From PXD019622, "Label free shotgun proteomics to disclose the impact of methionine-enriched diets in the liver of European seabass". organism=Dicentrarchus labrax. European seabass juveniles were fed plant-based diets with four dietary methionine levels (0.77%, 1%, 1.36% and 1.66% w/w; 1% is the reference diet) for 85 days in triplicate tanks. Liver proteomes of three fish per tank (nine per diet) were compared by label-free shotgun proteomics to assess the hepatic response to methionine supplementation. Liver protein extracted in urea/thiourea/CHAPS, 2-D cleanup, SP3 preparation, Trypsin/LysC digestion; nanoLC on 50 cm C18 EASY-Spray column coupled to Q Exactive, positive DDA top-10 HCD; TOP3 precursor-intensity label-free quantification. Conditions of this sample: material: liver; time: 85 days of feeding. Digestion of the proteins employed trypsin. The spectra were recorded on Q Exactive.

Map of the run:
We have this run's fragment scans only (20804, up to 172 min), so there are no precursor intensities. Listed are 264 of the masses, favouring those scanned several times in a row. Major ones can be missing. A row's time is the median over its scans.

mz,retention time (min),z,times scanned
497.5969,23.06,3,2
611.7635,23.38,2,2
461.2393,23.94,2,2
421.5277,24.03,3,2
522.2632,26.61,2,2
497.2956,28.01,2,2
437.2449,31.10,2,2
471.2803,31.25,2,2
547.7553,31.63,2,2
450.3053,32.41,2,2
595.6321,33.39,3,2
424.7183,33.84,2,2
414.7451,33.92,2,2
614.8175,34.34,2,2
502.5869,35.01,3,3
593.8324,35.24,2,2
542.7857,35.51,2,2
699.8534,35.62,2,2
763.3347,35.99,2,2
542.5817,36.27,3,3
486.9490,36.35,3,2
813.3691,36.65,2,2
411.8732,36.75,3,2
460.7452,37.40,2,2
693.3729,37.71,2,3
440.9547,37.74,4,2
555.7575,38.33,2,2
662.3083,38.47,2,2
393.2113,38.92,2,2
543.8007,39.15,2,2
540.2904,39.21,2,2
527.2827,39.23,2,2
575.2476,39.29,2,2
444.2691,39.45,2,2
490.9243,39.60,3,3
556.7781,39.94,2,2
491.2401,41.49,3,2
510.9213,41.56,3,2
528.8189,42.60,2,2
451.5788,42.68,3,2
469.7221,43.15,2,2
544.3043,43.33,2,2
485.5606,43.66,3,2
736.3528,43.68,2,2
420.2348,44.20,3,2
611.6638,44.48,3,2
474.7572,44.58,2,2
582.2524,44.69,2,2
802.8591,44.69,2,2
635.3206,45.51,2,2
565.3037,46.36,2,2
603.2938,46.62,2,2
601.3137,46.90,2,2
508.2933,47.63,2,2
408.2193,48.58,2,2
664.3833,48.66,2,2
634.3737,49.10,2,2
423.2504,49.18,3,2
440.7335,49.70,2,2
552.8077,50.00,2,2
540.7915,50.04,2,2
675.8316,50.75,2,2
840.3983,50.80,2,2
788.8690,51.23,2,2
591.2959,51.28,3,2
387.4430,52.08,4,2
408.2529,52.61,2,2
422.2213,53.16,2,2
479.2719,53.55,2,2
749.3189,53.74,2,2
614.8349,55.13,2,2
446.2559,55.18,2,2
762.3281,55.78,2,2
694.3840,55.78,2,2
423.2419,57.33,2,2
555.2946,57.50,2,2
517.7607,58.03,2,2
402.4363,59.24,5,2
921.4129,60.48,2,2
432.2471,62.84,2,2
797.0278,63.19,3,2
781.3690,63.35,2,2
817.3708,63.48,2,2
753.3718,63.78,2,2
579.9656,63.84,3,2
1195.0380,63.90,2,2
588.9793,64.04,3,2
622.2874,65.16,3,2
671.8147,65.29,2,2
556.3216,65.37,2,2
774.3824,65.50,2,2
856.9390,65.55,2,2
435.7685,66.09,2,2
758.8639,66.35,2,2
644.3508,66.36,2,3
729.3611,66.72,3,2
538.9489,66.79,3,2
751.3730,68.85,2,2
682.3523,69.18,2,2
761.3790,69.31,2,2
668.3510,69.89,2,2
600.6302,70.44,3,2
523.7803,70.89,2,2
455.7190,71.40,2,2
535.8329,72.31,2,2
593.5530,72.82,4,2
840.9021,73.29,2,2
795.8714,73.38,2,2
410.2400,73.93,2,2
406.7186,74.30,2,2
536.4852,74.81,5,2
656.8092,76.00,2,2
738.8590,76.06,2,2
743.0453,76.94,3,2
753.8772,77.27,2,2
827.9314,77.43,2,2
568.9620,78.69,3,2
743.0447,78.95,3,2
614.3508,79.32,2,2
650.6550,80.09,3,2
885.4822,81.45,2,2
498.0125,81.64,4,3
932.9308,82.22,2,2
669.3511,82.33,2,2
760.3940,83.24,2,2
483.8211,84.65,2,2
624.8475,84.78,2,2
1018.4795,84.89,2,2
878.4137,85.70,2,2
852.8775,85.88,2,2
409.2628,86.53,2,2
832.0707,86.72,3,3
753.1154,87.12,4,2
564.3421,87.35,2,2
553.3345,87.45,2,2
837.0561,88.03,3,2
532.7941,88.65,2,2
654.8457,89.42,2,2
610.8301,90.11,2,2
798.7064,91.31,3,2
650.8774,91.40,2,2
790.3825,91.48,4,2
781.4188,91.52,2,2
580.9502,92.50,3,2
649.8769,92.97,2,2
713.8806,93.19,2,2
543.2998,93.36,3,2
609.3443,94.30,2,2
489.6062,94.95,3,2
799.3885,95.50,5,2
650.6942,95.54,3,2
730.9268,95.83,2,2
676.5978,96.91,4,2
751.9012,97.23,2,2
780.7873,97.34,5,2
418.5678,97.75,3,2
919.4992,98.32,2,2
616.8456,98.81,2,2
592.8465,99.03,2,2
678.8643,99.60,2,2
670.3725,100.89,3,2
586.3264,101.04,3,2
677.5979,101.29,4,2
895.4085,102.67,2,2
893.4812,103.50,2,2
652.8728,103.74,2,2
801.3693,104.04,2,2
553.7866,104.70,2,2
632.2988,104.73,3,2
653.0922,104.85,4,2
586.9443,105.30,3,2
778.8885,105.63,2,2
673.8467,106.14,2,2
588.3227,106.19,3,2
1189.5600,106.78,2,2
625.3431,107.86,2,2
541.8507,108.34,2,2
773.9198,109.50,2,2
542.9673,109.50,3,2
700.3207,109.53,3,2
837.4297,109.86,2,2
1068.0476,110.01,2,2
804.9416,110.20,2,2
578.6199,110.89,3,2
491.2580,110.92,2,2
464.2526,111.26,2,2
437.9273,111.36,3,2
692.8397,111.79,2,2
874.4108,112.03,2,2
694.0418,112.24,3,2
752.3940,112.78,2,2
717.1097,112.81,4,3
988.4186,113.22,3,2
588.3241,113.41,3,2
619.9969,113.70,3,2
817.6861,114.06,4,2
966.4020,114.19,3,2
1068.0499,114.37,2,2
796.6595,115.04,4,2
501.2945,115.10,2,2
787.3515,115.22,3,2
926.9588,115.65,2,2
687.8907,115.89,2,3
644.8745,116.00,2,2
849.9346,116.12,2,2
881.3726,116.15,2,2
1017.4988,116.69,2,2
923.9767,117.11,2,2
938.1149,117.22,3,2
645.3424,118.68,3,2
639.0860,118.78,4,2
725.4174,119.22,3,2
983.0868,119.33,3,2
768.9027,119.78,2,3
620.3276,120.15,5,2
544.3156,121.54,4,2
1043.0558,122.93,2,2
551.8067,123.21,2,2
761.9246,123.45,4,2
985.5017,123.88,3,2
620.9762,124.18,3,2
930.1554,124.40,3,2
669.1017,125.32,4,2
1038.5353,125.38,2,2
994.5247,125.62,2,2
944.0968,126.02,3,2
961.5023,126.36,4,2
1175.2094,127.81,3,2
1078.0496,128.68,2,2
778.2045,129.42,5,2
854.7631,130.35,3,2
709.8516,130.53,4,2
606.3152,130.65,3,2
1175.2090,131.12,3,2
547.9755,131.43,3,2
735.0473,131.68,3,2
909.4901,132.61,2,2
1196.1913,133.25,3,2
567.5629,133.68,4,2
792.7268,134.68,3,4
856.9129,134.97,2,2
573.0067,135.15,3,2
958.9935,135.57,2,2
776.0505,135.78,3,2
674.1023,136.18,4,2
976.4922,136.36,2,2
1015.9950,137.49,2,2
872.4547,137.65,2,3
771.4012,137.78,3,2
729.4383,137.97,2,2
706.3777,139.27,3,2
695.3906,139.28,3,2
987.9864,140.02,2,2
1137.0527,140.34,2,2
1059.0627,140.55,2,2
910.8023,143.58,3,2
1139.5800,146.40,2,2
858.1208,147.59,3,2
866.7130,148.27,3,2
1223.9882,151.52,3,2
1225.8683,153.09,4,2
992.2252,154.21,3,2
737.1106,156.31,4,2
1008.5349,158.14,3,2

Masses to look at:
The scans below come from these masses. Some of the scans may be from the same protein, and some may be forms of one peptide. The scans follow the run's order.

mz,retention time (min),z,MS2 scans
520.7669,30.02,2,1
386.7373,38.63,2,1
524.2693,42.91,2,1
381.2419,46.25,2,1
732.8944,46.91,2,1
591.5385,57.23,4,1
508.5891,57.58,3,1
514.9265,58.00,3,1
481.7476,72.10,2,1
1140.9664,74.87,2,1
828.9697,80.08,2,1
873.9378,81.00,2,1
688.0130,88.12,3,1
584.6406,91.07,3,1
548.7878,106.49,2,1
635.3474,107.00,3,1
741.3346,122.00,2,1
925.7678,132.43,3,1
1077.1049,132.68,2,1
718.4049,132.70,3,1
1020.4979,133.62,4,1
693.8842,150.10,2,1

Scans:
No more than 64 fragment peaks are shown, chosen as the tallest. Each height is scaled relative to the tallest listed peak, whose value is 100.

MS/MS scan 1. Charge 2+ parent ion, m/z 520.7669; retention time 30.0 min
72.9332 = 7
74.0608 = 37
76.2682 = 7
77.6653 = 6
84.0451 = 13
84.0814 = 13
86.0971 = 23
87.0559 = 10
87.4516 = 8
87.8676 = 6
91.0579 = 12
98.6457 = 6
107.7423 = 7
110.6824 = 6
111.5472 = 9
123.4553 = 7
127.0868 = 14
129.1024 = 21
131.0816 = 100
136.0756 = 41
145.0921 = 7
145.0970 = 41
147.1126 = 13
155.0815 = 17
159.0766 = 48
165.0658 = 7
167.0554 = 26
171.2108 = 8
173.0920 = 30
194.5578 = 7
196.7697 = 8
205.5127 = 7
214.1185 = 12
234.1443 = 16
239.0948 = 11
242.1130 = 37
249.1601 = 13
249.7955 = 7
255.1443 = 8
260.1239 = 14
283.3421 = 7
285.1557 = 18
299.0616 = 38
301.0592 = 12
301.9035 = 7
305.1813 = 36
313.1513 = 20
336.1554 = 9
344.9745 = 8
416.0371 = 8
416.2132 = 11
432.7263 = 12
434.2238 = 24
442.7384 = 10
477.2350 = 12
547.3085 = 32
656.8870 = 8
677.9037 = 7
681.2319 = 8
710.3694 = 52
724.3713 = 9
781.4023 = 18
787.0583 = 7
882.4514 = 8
What it could be:
  SATAYIEASK [0.99]
Interpreted peaks:
74.0608  immonium T
84.0451  immonium E-H2O
84.0814  immonium K-NH3
86.0971  immonium L/I
129.1024  y1-H2O
131.0816  a2
136.0756  immonium Y
145.0970  int(AT-CO)
147.1126  y1
155.0815  int(AT-H2O)
159.0766  b2
173.0920  int(AT)
234.1443  y2
242.1130  b3-H2O
260.1239  b3
305.1813  y3
313.1513  b4-H2O
336.1554  int(TAY)
416.2132  y4-H2O
432.7263  y8-H2O^2
434.2238  y4
477.2350  int(AYIE)
547.3085  y5
710.3694  y6
781.4023  y7
882.4514  y8

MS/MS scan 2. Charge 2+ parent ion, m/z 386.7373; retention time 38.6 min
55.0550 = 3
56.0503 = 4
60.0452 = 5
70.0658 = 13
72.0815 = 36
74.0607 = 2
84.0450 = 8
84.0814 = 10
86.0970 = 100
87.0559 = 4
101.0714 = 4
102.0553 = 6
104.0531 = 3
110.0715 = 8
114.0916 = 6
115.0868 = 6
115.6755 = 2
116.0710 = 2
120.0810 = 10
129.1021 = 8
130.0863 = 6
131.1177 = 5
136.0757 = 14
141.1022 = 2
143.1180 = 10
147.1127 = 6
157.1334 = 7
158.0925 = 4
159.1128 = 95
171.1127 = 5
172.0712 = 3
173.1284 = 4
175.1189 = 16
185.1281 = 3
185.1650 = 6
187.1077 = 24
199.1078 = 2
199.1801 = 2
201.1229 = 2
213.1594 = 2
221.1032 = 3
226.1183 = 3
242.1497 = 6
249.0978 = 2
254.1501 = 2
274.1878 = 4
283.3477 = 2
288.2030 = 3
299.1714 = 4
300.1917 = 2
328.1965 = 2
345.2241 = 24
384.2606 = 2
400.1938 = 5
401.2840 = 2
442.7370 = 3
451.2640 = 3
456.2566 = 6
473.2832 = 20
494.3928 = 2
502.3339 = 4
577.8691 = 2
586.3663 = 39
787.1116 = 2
What it could be:
  SVLQGIR [0.98]
Interpreted peaks:
60.0452  a1
72.0815  immonium V
84.0450  immonium Q-NH3
86.0970  immonium L/I
101.0714  immonium Q
143.1180  int(GI-CO)
158.0925  y1-NH3
159.1128  a2
171.1127  int(GI)
175.1189  y1
185.1650  int(VL-CO)
187.1077  b2
213.1594  int(VL)
242.1497  int(LQ)
288.2030  y2
299.1714  int(LQG)
300.1917  b3
328.1965  y3-NH3
345.2241  y3
456.2566  y4-NH3
473.2832  y4
586.3663  y5

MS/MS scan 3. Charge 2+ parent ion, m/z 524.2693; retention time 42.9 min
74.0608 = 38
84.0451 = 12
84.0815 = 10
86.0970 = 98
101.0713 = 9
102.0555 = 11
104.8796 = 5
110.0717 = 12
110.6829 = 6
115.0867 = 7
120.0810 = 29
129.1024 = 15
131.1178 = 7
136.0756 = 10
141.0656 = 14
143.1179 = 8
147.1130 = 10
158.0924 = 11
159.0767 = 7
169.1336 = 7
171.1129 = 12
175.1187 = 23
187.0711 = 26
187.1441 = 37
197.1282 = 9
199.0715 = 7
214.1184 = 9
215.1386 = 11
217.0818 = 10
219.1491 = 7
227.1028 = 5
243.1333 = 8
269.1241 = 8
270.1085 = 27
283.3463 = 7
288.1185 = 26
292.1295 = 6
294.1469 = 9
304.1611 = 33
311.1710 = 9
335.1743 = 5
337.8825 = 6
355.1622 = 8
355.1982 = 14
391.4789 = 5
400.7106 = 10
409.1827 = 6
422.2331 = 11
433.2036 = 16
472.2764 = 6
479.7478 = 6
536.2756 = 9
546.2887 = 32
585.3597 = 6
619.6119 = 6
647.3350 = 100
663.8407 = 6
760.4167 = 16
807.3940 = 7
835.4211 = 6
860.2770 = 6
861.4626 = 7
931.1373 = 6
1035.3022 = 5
What it could be:
  ADTLTLEER [0.85]
  ADTLTIEER [0.10]
I/L variants: identical fragment masses.
Interpreted peaks under the best match:
74.0608  immonium T
84.0451  immonium E-H2O
86.0970  immonium L/I
102.0555  immonium E
158.0924  y1-NH3
159.0767  a2
175.1187  y1
187.0711  b2
187.1441  int(TL-CO)
197.1282  int(TL-H2O)
199.0715  int(DT-H2O)
215.1386  int(TL)
217.0818  int(DT)
243.1333  int(LE)
270.1085  b3-H2O
288.1185  b3
304.1611  y2
422.2331  y7-H2O^2
433.2036  y3
479.7478  y8-H2O^2
546.2887  y4
647.3350  y5
760.4167  y6
861.4626  y7

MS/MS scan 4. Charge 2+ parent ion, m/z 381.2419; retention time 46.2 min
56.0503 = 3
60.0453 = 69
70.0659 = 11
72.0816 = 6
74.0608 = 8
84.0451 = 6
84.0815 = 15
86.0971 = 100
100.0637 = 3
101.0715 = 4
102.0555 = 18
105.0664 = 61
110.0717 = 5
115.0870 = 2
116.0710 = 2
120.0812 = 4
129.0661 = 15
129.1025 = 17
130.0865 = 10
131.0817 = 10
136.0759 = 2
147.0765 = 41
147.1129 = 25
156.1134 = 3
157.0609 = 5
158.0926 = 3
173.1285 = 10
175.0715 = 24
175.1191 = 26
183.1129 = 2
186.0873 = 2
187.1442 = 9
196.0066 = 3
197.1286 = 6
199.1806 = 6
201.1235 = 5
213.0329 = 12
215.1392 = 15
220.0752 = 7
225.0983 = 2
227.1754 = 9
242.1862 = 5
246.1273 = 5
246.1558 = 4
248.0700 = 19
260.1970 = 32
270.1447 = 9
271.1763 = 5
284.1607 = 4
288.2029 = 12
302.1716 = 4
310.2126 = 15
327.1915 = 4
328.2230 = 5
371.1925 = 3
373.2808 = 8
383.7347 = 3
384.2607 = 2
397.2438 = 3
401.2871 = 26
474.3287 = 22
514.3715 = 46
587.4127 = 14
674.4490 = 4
What it could be:
  SSLTILK [0.98]
Interpreted peaks:
60.0453  a1
74.0608  immonium T
84.0815  immonium K-NH3
86.0971  immonium L/I
129.1025  y1-H2O
130.0865  y1-NH3
147.0765  a2
147.1129  y1
157.0609  b2-H2O
173.1285  int(SL-CO)
175.0715  b2
183.1129  int(SL-H2O)
187.1442  int(LT-CO)
197.1286  int(LT-H2O)
199.1806  int(IL-CO)
201.1235  int(SL)
215.1392  int(LT)
227.1754  int(IL)
242.1862  y2-H2O
260.1970  y2
270.1447  b3-H2O
284.1607  int(SLT-H2O)
302.1716  int(SLT)
310.2126  int(LTI-H2O)
328.2230  int(LTI)
371.1925  b4-H2O
373.2808  y3
474.3287  y4
587.4127  y5
674.4490  y6

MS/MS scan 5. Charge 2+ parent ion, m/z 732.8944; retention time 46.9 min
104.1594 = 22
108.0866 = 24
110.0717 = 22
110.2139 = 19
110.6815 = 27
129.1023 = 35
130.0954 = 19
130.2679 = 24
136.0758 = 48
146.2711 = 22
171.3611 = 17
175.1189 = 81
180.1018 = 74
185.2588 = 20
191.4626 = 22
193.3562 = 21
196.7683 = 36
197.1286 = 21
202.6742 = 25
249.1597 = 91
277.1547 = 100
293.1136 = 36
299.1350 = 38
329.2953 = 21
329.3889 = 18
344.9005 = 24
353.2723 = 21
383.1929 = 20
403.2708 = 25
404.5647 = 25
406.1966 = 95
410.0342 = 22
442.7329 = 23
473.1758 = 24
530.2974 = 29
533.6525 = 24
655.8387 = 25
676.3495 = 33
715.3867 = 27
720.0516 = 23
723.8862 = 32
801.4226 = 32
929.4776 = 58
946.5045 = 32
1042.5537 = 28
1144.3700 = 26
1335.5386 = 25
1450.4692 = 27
What it could be:
  LYEIGAGTSEIRR [0.90]
Interpreted peaks:
136.0758  immonium Y
175.1189  y1
249.1597  a2
277.1547  b2
293.1136  int(YE)
406.1966  b3
530.2974  y10^2
676.3495  y12^2
723.8862  precursor-H2O^2
801.4226  y7-NH3
929.4776  y9-NH3
946.5045  y9
1042.5537  y10-NH3

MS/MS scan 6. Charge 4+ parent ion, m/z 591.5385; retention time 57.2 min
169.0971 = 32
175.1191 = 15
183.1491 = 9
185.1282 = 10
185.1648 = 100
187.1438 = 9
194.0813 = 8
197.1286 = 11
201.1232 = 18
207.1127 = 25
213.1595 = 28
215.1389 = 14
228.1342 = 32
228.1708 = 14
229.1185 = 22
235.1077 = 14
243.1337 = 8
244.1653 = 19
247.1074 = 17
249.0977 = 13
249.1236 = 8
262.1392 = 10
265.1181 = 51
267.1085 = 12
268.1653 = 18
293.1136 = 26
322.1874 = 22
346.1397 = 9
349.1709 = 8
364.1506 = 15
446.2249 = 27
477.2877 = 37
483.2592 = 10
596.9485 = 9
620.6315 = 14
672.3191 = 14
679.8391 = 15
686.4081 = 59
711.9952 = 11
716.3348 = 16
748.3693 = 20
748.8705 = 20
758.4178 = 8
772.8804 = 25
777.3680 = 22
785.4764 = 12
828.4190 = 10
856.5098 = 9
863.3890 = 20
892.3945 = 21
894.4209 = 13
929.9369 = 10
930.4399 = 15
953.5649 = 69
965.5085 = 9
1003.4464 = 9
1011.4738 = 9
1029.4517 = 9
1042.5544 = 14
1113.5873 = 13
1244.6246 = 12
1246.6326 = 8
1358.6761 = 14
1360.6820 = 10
What it could be:
  IVEYAYEHNMATLRPEPSDK [0.99]
Interpreted peaks:
185.1648  a2
213.1595  b2
262.1392  y2
346.1397  int(EYA-H2O)
349.1709  y3
364.1506  int(EYA)
446.2249  y4
672.3191  y6
679.8391  y12^2
748.3693  y13^2
748.8705  y13^2 M+1
828.4190  y7
894.4209  y15^2
929.9369  y16^2
930.4399  y16^2 M+1
1011.4738  y17^2
1042.5544  y9
1113.5873  y10
1244.6246  y11
1358.6761  y12
Apparently also in the isolation window: KVPAVPESLLK/2 at m/z 590.87, with b2 228.1708, y6 686.4081, y7 785.4764, y8 856.5098, y9 953.5649

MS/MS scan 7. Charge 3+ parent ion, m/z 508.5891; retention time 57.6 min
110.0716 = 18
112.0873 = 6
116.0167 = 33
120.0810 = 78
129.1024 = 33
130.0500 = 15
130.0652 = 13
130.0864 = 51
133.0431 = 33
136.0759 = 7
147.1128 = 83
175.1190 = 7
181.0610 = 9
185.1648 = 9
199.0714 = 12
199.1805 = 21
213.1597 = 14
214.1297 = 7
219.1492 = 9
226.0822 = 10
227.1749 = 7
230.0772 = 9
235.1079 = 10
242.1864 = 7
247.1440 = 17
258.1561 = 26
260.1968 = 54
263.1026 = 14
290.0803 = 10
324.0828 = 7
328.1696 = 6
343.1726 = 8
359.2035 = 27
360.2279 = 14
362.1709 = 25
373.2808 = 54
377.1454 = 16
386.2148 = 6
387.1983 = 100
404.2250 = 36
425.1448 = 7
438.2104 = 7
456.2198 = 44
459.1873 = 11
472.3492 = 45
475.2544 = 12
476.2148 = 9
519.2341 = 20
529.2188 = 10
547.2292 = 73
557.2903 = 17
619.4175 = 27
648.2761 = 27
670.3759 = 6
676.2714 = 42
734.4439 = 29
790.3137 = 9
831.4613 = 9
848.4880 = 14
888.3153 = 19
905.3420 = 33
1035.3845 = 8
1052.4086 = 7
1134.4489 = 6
What it could be: none found

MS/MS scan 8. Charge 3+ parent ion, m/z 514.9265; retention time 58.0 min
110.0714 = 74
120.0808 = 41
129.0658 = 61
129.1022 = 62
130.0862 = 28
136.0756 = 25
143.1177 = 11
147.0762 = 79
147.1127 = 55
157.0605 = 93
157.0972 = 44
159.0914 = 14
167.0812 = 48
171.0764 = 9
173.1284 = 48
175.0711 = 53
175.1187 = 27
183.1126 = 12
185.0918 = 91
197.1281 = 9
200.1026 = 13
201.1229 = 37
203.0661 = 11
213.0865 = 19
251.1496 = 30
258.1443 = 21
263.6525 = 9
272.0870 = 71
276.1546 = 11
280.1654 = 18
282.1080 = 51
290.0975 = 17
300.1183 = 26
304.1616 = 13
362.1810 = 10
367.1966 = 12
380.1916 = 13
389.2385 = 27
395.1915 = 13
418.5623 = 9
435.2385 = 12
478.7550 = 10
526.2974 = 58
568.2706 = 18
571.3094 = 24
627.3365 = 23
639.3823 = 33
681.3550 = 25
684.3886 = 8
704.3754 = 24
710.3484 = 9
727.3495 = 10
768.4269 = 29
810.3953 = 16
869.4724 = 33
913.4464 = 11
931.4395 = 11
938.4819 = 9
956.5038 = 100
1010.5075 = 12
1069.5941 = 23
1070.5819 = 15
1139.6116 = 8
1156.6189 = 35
What it could be:
  SSDPSLSTELHLEK [0.99]
Interpreted peaks:
110.0714  immonium H
129.1022  y1-H2O
130.0862  y1-NH3
147.0762  a2
147.1127  y1
157.0605  b2-H2O
157.0972  int(PS-CO)
167.0812  int(PS-H2O)
173.1284  int(SL-CO)
175.0711  b2
183.1126  int(SL-H2O)
185.0918  int(PS)
201.1229  int(SL)
203.0661  int(SD)
213.0865  int(DP)
251.1496  int(LH)
258.1443  y2-H2O
263.6525  y4^2
272.0870  b3-H2O
276.1546  y2
282.1080  int(SDP-H2O)
290.0975  b3
300.1183  int(SDP)
362.1810  int(ELH-H2O)
380.1916  int(ELH)
389.2385  y3
418.5623  y11^3
435.2385  y7^2
478.7550  y8^2
526.2974  y4
627.3365  y11^2
639.3823  y5
768.4269  y6
869.4724  y7
956.5038  y8
1069.5941  y9
1156.6189  y10

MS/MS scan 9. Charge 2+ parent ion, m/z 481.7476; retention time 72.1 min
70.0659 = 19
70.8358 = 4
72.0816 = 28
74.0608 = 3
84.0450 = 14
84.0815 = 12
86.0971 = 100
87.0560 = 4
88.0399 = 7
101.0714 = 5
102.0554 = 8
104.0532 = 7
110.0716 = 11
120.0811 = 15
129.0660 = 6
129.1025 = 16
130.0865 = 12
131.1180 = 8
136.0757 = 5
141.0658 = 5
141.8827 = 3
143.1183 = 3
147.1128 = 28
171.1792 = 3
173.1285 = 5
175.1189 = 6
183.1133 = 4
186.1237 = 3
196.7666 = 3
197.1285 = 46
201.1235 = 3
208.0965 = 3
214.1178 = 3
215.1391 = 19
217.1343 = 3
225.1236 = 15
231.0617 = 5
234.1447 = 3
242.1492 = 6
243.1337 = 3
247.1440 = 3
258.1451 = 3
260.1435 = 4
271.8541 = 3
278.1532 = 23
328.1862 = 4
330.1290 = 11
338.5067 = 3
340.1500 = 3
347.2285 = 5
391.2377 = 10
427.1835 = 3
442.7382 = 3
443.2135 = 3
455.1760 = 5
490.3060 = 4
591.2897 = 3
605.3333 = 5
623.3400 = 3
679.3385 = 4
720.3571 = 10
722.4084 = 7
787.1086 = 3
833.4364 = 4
What it could be:
  ELDDVLMK [0.99]
Interpreted peaks:
72.0816  immonium V
84.0450  immonium E-H2O
84.0815  immonium K-NH3
86.0971  immonium L/I
88.0399  immonium D
102.0554  a1
104.0532  immonium M
129.1025  y1-H2O
130.0865  y1-NH3
147.1128  y1
215.1391  a2
225.1236  b2-H2O
231.0617  int(DD)
243.1337  b2
260.1435  y2-H2O
278.1532  y2
328.1862  int(DVL)
330.1290  int(DDV)
340.1500  b3-H2O
391.2377  y3
443.2135  int(LDDV)
455.1760  b4-H2O
490.3060  y4
605.3333  y5
720.3571  y6
833.4364  y7

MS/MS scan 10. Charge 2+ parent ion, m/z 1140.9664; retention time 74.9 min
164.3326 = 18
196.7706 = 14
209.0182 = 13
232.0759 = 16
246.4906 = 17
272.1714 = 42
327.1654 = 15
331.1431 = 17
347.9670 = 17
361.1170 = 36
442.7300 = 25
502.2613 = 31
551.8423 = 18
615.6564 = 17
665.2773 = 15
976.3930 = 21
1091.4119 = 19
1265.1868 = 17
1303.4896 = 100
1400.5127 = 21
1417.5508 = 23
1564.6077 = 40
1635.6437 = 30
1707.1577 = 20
What it could be:
  VSVC(cam)AEAFNPDDDDEDTEPR [0.90]
Interpreted peaks:
232.0759  int(C(cam)A)
272.1714  y2
331.1431  int(VC(cam)A)
361.1170  int(C(cam)AE)
502.2613  y4
976.3930  y8
1091.4119  y9
1303.4896  y11
1400.5127  y12-NH3
1417.5508  y12
1564.6077  y13
1635.6437  y14

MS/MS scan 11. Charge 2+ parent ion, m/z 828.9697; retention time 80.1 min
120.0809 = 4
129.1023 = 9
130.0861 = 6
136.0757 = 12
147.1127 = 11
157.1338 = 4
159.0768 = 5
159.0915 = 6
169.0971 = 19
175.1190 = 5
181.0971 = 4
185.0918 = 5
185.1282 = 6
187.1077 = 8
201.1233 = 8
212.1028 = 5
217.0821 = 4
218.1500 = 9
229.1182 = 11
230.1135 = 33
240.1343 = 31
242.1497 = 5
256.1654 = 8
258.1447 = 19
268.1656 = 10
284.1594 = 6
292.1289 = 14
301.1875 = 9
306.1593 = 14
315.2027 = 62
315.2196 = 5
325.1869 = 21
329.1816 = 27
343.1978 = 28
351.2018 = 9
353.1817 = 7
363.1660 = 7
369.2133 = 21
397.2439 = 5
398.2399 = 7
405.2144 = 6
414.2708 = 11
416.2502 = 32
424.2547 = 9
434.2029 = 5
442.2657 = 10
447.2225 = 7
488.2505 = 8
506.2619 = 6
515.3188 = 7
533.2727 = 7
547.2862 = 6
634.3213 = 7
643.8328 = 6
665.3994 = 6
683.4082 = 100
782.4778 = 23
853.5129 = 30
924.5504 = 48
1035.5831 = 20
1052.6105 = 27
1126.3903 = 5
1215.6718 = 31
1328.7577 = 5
What it could be:
  VSAALYQAAVPAVTPAK [0.99]
Interpreted peaks:
129.1023  y1-H2O
130.0861  y1-NH3
136.0757  immonium Y
147.1127  y1
157.1338  int(AL-CO)
159.0768  int(SA)
169.0971  b2-H2O
185.1282  int(AL)
187.1077  b2
201.1233  y2-NH3
212.1028  int(SAA-H2O)
218.1500  y2
230.1135  int(SAA)
240.1343  b3-H2O
242.1497  int(AAV)
256.1654  int(AAL)
258.1447  b3
268.1656  int(AVP)
292.1289  int(YQ)
301.1875  a4
315.2027  y3
329.1816  b4
343.1978  int(SAAL)
363.1660  int(YQA)
369.2133  int(PAVT)
398.2399  y4-H2O
405.2144  int(LYQ)
414.2708  a5
416.2502  y4
424.2547  b5-H2O
434.2029  int(YQAA)
442.2657  b5
515.3188  y5
665.3994  y7-H2O
683.4082  y7
782.4778  y8
853.5129  y9
924.5504  y10
1035.5831  y11-NH3
1052.6105  y11
1215.6718  y12
1328.7577  y13

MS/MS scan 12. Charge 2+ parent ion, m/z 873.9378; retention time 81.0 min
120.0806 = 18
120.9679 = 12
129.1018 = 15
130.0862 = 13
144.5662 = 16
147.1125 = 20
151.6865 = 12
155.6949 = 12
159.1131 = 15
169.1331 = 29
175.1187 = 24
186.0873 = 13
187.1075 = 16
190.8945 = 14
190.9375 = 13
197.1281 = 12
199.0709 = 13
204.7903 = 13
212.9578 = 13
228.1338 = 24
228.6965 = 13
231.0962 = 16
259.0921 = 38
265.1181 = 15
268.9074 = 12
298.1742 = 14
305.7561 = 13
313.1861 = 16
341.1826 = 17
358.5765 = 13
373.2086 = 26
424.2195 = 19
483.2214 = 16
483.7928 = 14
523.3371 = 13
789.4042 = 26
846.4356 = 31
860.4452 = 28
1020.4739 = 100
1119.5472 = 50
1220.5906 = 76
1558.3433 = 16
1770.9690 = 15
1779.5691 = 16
What it could be:
  SVSGPVTVC(cam)ASVEEAVR [0.90]
Interpreted peaks:
159.1131  a2
175.1187  y1
187.1075  b2
298.1742  int(PVT)
341.1826  int(VSGP)
789.4042  y7
860.4452  y8
1020.4739  y9
1119.5472  y10
1220.5906  y11

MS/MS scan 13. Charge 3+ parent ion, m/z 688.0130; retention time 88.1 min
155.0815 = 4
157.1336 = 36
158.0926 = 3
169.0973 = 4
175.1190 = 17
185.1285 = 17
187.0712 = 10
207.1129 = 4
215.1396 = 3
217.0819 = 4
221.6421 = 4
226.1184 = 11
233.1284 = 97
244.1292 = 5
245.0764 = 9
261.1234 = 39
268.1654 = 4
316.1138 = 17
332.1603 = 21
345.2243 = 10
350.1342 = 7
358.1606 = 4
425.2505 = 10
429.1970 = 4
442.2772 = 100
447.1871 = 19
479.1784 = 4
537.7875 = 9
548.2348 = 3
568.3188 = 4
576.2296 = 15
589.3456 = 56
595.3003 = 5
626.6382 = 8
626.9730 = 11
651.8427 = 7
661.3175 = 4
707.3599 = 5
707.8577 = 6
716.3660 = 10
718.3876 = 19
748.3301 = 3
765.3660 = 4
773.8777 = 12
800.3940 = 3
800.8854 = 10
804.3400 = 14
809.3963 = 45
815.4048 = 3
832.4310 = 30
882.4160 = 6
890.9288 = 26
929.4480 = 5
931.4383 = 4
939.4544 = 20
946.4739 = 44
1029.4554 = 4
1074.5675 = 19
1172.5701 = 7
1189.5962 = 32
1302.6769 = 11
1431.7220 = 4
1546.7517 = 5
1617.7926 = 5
What it could be:
  LAPYADEIDKNNEFPGLR [0.99]
Interpreted peaks:
155.0815  int(PG)
157.1336  a2
158.0926  y1-NH3
169.0973  int(AP)
175.1190  y1
185.1285  b2
187.0712  int(AD)
217.0819  int(DE-CO)
221.6421  y4^2
233.1284  int(PY-CO)
244.1292  int(DK)
245.0764  int(DE)
261.1234  int(PY)
268.1654  int(PGL)
316.1138  int(ADE)
332.1603  int(APY)
345.2243  y3
350.1342  int(YAD)
358.1606  int(DEI)
425.2505  y4-NH3
429.1970  int(ADEI)
442.2772  y4
447.1871  int(PYAD)
479.1784  int(YADE)
537.7875  y9^2
576.2296  int(PYADE)
589.3456  y5
595.3003  y10^2
626.6382  y16^3
626.9730  y16^3 M+1
651.8427  y11^2
707.3599  y12-H2O^2
707.8577  y12-NH3^2
716.3660  y12^2
718.3876  y6
765.3660  y13-NH3^2
773.8777  y13^2
800.3940  y14-H2O^2
800.8854  y14-NH3^2
809.3963  y14^2
815.4048  y7-NH3
832.4310  y7
882.4160  y15-NH3^2
890.9288  y15^2
929.4480  y8-NH3
939.4544  y16^2
946.4739  y8
1074.5675  y9
1172.5701  y10-NH3
1189.5962  y10
1302.6769  y11
1431.7220  y12
1546.7517  y13
1617.7926  y14

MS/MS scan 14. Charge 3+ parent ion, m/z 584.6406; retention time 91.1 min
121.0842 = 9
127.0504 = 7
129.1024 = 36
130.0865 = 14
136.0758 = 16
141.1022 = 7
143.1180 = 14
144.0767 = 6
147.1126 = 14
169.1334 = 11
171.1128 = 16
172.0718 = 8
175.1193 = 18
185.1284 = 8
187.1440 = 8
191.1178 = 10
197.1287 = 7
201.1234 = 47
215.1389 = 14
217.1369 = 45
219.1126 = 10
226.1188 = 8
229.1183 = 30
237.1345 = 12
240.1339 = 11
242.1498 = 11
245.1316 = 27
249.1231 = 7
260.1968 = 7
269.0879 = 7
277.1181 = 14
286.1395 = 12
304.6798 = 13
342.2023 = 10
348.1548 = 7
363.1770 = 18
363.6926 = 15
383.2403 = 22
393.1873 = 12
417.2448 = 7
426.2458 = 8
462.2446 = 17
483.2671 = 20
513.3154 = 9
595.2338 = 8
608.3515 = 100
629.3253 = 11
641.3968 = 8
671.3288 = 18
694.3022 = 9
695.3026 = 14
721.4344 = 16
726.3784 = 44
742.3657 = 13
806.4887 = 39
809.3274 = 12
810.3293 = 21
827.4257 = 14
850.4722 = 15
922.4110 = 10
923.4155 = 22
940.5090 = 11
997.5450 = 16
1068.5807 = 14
What it could be:
  NGNDLGLAFEIPQHVK [0.99]
Interpreted peaks:
129.1024  y1-H2O
130.0865  y1-NH3
144.0767  a2
147.1126  y1
172.0718  b2
242.1498  int(GLA)
269.0879  b3-NH3
286.1395  int(DLG)
304.6798  y5^2
348.1548  int(AFE)
363.1770  int(PQH)
383.2403  y3
462.2446  int(PQHV)
608.3515  y5
721.4344  y6
850.4722  y7
997.5450  y8
1068.5807  y9

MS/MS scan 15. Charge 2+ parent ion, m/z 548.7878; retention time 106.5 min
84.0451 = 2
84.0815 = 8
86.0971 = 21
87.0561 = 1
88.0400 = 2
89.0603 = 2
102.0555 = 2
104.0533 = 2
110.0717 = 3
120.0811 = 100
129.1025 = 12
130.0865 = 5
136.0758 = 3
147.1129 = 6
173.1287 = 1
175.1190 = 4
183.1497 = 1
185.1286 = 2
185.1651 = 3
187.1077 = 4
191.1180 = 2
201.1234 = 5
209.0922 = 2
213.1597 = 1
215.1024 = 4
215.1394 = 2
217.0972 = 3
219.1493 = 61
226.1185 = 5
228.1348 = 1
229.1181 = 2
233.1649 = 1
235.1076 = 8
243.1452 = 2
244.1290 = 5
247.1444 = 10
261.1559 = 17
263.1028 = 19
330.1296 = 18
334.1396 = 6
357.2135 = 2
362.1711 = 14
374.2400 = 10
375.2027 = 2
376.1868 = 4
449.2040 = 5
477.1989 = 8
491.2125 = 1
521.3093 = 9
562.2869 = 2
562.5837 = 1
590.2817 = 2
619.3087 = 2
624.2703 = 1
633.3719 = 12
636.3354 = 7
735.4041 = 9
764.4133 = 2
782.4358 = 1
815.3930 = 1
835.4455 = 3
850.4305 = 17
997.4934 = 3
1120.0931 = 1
What it could be:
  VFDVDFLNK [0.99]
Interpreted peaks:
84.0815  immonium K-NH3
86.0971  immonium L/I
87.0561  immonium N
88.0400  immonium D
120.0811  immonium F
129.1025  y1-H2O
130.0865  y1-NH3
147.1129  y1
187.1077  int(DV-CO)
215.1024  int(DV)
219.1493  a2
228.1348  int(LN)
235.1076  int(FD-CO)
243.1452  y2-H2O
244.1290  y2-NH3
247.1444  b2
261.1559  y2
263.1028  int(FD)
330.1296  int(DVD)
357.2135  y3-NH3
362.1711  b3
374.2400  y3
375.2027  int(FLN)
376.1868  int(DFL)
477.1989  int(FDVD)
521.3093  y4
619.3087  y5-NH3
636.3354  y5
735.4041  y6
850.4305  y7
997.4934  y8

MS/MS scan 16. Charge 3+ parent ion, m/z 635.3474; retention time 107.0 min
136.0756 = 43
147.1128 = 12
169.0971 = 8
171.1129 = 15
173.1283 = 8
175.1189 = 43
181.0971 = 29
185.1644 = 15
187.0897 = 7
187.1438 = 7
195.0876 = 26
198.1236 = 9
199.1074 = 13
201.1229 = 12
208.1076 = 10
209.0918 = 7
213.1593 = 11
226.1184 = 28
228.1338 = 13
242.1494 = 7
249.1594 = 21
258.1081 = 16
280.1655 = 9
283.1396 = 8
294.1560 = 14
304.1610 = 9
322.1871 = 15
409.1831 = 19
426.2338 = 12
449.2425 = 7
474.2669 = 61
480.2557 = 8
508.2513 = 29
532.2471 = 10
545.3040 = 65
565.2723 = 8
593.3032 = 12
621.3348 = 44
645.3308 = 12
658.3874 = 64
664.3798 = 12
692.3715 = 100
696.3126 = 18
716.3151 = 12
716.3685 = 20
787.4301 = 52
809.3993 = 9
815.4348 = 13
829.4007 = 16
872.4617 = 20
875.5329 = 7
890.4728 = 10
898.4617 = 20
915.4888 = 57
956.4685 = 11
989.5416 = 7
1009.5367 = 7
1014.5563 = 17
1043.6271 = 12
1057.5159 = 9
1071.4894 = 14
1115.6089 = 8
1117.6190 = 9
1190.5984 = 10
What it could be:
  GHVDVLAPTVQELAGLER [0.99]
Interpreted peaks:
169.0971  int(AP)
171.1129  int(GL)
173.1283  int(TV-CO)
175.1189  y1
181.0971  int(PT-H2O)
185.1644  int(VL-CO)
195.0876  b2
199.1074  int(PT)
201.1229  int(TV)
213.1593  int(VL)
228.1338  int(VQ)
242.1494  int(LAG)
258.1081  int(QE)
294.1560  b3
304.1610  y2
409.1831  b4
426.2338  int(PTVQ)
449.2425  y8-H2O^2
474.2669  y4
480.2557  a5
508.2513  b5
545.3040  y5
621.3348  b6
658.3874  y6
664.3798  a7
692.3715  b7
787.4301  y7
872.4617  b9-H2O
890.4728  b9
898.4617  y8-NH3
915.4888  y8
989.5416  b10
1014.5563  y9
1115.6089  y10

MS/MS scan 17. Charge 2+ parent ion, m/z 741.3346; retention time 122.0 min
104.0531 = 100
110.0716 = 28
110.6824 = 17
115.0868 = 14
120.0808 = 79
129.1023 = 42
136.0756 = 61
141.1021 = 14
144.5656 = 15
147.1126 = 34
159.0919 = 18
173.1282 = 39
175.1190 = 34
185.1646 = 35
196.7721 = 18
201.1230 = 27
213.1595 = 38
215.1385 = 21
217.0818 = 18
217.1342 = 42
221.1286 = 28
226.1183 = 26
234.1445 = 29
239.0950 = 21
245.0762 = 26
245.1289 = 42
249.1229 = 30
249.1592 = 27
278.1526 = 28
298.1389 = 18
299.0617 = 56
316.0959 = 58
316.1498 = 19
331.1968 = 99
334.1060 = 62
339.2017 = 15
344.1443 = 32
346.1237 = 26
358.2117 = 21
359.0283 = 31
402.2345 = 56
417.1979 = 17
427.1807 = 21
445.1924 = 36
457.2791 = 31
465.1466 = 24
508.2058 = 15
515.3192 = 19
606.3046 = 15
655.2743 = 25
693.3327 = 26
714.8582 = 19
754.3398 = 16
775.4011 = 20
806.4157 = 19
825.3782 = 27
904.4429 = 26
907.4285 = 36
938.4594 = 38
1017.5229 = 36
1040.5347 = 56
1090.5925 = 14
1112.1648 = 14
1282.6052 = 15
What it could be:
  DSMMIEEMLAPSK [0.99]
Interpreted peaks:
104.0531  immonium M
129.1023  y1-H2O
147.1126  y1
234.1445  y2
316.0959  b3-H2O
331.1968  y3
334.1060  b3
402.2345  y4
465.1466  b4
515.3192  y5
775.4011  y7
904.4429  y8
1017.5229  y9

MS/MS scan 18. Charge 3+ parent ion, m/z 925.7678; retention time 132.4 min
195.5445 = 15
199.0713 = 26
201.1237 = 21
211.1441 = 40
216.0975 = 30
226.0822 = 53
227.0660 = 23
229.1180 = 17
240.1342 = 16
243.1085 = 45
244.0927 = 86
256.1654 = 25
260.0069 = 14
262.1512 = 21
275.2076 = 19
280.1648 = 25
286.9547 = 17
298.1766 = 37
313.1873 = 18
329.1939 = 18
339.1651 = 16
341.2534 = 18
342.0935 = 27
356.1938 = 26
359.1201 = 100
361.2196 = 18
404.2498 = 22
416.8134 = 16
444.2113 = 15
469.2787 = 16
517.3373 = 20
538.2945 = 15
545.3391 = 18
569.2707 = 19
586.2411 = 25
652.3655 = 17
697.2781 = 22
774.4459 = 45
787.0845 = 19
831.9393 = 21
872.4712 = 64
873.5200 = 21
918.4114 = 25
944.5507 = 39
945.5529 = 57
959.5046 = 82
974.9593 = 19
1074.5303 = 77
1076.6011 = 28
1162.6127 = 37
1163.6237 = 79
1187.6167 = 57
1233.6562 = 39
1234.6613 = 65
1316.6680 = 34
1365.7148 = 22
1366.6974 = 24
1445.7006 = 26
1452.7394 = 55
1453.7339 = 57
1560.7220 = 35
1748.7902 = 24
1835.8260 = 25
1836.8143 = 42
What it could be:
  NEDLNQLLSGMDEELDSPEELEKK [0.99]
Interpreted peaks:
201.1237  int(LS)
216.0975  a2
226.0822  b2-H2O
227.0660  b2-NH3
229.1180  int(DL)
243.1085  int(NQ)
244.0927  b2
275.2076  y2
342.0935  b3-NH3
356.1938  int(LNQ)
359.1201  b3
404.2498  y3
469.2787  int(LNQL)
517.3373  y4
586.2411  b5
697.2781  b6-NH3
872.4712  y7
918.4114  y16^2
959.5046  y8
974.9593  y17^2
1074.5303  y9
1187.6167  y10
1316.6680  y11
1445.7006  y12
1560.7220  y13
1748.7902  y15
1835.8260  y16
1836.8143  y16 M+1
Apparently also in the isolation window: SVPLSMASMAVTQALVSR/2 at m/z 924.49, with y2 262.1512, y3 361.2196, y5 545.3391, y7 774.4459, y8 873.5200, y9 944.5507, y12 1233.6562

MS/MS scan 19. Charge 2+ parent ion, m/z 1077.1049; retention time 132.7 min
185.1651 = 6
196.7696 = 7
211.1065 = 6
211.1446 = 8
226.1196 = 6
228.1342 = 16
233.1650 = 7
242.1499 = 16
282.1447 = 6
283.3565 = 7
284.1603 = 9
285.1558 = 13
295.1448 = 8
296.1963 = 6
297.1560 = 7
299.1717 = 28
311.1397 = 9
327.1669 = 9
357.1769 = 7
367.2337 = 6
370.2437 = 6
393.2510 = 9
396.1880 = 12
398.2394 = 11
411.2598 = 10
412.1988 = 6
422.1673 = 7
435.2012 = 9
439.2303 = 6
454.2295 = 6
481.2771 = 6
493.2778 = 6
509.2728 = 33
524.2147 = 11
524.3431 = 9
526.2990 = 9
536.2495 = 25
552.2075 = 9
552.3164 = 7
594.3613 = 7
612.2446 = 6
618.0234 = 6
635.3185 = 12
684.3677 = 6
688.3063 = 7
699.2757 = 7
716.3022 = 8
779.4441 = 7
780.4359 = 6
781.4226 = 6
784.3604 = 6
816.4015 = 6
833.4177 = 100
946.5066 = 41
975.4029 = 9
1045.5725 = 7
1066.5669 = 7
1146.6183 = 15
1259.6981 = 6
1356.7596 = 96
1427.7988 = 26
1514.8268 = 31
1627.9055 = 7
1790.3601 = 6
What it could be:
  LQGLNLSAPLTVLPTVTC(cam)QK [0.99]
Interpreted peaks:
211.1446  int(PL)
228.1342  int(LN)
242.1499  b2
282.1447  b3-NH3
285.1558  int(GLN)
299.1717  b3
398.2394  int(GLNL)
411.2598  int(PLTV)
435.2012  y3
509.2728  b5-NH3
524.3431  int(PLTVL)
526.2990  b5
536.2495  y4
635.3185  y5
779.4441  b8-H2O
833.4177  y7
946.5066  y8
1045.5725  y9
1146.6183  y10
1259.6981  y11
1356.7596  y12
1427.7988  y13
1514.8268  y14
1627.9055  y15

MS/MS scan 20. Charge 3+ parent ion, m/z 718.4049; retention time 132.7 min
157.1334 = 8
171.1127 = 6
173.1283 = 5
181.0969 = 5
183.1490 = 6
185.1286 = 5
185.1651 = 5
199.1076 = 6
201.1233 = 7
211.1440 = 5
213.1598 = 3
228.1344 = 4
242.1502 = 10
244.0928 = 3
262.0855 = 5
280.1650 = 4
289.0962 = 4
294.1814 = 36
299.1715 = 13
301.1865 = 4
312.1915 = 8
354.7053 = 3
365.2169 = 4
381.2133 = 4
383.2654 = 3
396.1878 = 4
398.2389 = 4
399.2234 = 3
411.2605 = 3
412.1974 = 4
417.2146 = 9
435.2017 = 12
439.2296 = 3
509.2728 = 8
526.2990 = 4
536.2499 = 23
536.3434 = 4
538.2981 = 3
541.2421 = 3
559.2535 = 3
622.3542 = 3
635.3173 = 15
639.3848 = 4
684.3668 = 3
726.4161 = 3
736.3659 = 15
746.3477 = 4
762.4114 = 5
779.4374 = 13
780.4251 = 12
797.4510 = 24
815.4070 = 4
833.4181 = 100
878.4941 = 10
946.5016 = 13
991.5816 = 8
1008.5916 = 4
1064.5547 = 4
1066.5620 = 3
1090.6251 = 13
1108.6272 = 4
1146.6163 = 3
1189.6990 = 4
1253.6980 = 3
The same neutral mass as scan 19, in a different charge state and at about the same time. Shared peaks include scan 19's b3, b5, y3, y4, y5, y7, y8 and y10.
What it could be:
  LQGLNLSAPLTVLPTVTC(cam)QK [0.99]
Interpreted peaks:
171.1127  int(GL)
173.1283  int(LS-CO)
181.0969  int(PT-H2O)
183.1490  int(PL-CO)
185.1651  int(VL-CO)
199.1076  int(PT)
201.1233  int(LS)
211.1440  int(PL)
213.1598  int(VL)
228.1344  int(LN)
242.1502  b2
262.0855  int(TC(cam))
289.0962  int(C(cam)Q)
294.1814  int(PLT-H2O)
299.1715  b3
312.1915  int(PLT)
398.2389  int(GLNL)
399.2234  int(PTVT)
411.2605  int(PLTV)
417.2146  y7^2
435.2017  y3
509.2728  b5-NH3
526.2990  b5
536.2499  y4
559.2535  int(PTVTC(cam))
622.3542  b6-NH3
635.3173  y5
639.3848  b6
726.4161  b7
736.3659  y6
779.4374  b8-H2O
780.4251  b8-NH3
797.4510  b8
815.4070  y7-H2O
833.4181  y7
946.5016  y8
1090.6251  b11-H2O
1108.6272  b11
1146.6163  y10
1189.6990  b12-H2O

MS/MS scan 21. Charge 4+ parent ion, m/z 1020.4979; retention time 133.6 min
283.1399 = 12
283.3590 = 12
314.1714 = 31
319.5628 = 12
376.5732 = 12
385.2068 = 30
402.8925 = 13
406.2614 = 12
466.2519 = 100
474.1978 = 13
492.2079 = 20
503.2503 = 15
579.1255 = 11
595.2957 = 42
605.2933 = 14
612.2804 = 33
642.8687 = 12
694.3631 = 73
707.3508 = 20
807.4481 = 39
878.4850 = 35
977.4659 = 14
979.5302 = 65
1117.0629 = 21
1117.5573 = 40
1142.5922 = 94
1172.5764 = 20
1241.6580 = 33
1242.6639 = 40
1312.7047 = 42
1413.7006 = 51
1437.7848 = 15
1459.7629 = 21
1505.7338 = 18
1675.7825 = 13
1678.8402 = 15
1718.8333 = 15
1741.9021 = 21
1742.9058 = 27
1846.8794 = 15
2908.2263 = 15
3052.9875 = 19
What it could be:
  ALEAYGLDSDKWGVNVQPYSGSPANFAVYTAIVEPHGR [0.90]
Interpreted peaks:
283.1399  int(PAN)
314.1714  b3
385.2068  b4
466.2519  y4
492.2079  int(PYSGS)
595.2957  y5
605.2933  b6
694.3631  y6
807.4481  y7
878.4850  y8
979.5302  y9
1117.0629  y21^2
1117.5573  y21^2 M+1
1142.5922  y10
1172.5764  y22-NH3^2
1241.6580  y11
1242.6639  y11 M+1
1312.7047  y12
1459.7629  y13
1505.7338  b14
1718.8333  b16
1741.9021  y16
1742.9058  y16 M+1
1846.8794  b17

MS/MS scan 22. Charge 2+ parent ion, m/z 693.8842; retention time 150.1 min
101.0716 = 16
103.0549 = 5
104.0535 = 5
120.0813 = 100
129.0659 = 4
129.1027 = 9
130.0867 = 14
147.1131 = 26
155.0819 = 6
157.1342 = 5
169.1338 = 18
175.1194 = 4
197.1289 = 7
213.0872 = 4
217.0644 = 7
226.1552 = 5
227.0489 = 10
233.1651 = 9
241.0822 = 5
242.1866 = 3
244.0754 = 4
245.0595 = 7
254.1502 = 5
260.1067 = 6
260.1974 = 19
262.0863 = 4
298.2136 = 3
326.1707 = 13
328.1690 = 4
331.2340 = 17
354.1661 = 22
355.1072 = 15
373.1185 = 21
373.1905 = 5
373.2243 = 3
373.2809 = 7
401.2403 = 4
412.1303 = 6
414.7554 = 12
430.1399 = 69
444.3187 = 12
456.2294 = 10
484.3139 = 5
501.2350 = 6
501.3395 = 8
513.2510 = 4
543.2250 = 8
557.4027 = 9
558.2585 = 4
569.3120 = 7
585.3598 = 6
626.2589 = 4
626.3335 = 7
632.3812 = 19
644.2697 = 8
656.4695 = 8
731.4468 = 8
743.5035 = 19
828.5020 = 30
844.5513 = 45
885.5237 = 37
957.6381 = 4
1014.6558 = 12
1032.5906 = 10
What it could be:
  C(pyrocam)TQGLTSVLLALK [0.75]
Interpreted peaks:
101.0716  immonium Q
129.1027  y1-H2O
130.0867  y1-NH3
147.1131  y1
217.0644  a2
227.0489  b2-H2O
242.1866  y2-H2O
245.0595  b2
260.1974  y2
298.2136  int(LLA)
331.2340  y3
355.1072  b3-H2O
373.1185  b3
401.2403  int(LTSV)
412.1303  b4-H2O
430.1399  b4
444.3187  y4
543.2250  b5
557.4027  y5
626.2589  b6-H2O
644.2697  b6
656.4695  y6
743.5035  y7
844.5513  y8
957.6381  y9
1014.6558  y10

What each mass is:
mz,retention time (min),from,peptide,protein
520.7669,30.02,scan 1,SATAYIEASK,atp5pd
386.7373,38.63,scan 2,SVLQGIR,PRODH2
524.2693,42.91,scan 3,ADTLTLEER,Septin-type G domain-containing protein (A0A8C4DDS4)
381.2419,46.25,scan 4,SSLTILK,psma5
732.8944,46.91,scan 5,LYEIGAGTSEIRR,ivd
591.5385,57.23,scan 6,IVEYAYEHNMATLRPEPSDK,me1
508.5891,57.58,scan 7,unlabelled,-
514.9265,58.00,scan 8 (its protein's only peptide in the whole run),SSDPSLSTELHLEK,Basigin (A0A8C4FE14) (rests on one peptide)
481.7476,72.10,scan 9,ELDDVLMK,CRYM
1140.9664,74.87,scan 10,VSVC(cam)AEAFNPDDDDEDTEPR,cAMP-dependent protein kinase type II-alpha regulatory subunit (A0A8P4KDA0)
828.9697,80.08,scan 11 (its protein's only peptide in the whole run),VSAALYQAAVPAVTPAK,Dolichyl-diphosphooligosaccharide--protein glycosyltransferase subunit KCP2 (A0A8C4F2M9) (rests on one peptide)
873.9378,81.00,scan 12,SVSGPVTVC(cam)ASVEEAVR,CRYM
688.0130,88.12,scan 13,LAPYADEIDKNNEFPGLR,ivd
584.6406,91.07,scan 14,NGNDLGLAFEIPQHVK,ddx1
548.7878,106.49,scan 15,VFDVDFLNK,NAAA
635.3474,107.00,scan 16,GHVDVLAPTVQELAGLER,ddx1
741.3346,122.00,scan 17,DSMMIEEMLAPSK,ANK3
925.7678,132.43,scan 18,NEDLNQLLSGMDEELDSPEELEKK,ANK3
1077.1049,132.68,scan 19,LQGLNLSAPLTVLPTVTC(cam)QK,Cystathionine beta-synthase (A0A8C4F3S7)
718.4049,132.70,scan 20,LQGLNLSAPLTVLPTVTC(cam)QK,Cystathionine beta-synthase (A0A8C4F3S7)
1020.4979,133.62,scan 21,ALEAYGLDSDKWGVNVQPYSGSPANFAVYTAIVEPHGR,Serine hydroxymethyltransferase (A0A8P4GJ62)
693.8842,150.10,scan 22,C(pyrocam)TQGLTSVLLALK (uncertain),"vps45, if the peptide is right"

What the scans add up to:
- Scans 5 and 13: 2 peptides of Isovaleryl-CoA dehydrogenase, mitochondrial (ivd, A0A8C4HXF0). These scans cover residues 49-66 and 405-417 of its 429 residues.
- Scans 9 and 12: 2 peptides of Ketimine reductase mu-crystallin (CRYM, E6ZGP4). These scans cover residues 178-194 and 233-240 of its 315 residues.
- Scans 14 and 16: 2 peptides of ATP-dependent RNA helicase (ddx1, A0A8C4F2C2). These scans cover residues 208-223 and 703-720 of its 740 residues.
- Scans 17 and 18: 2 peptides of Ankyrin-3 (ANK3, E6ZHZ4). These scans cover residues 942-954 and 1106-1129 of its 4688 residues.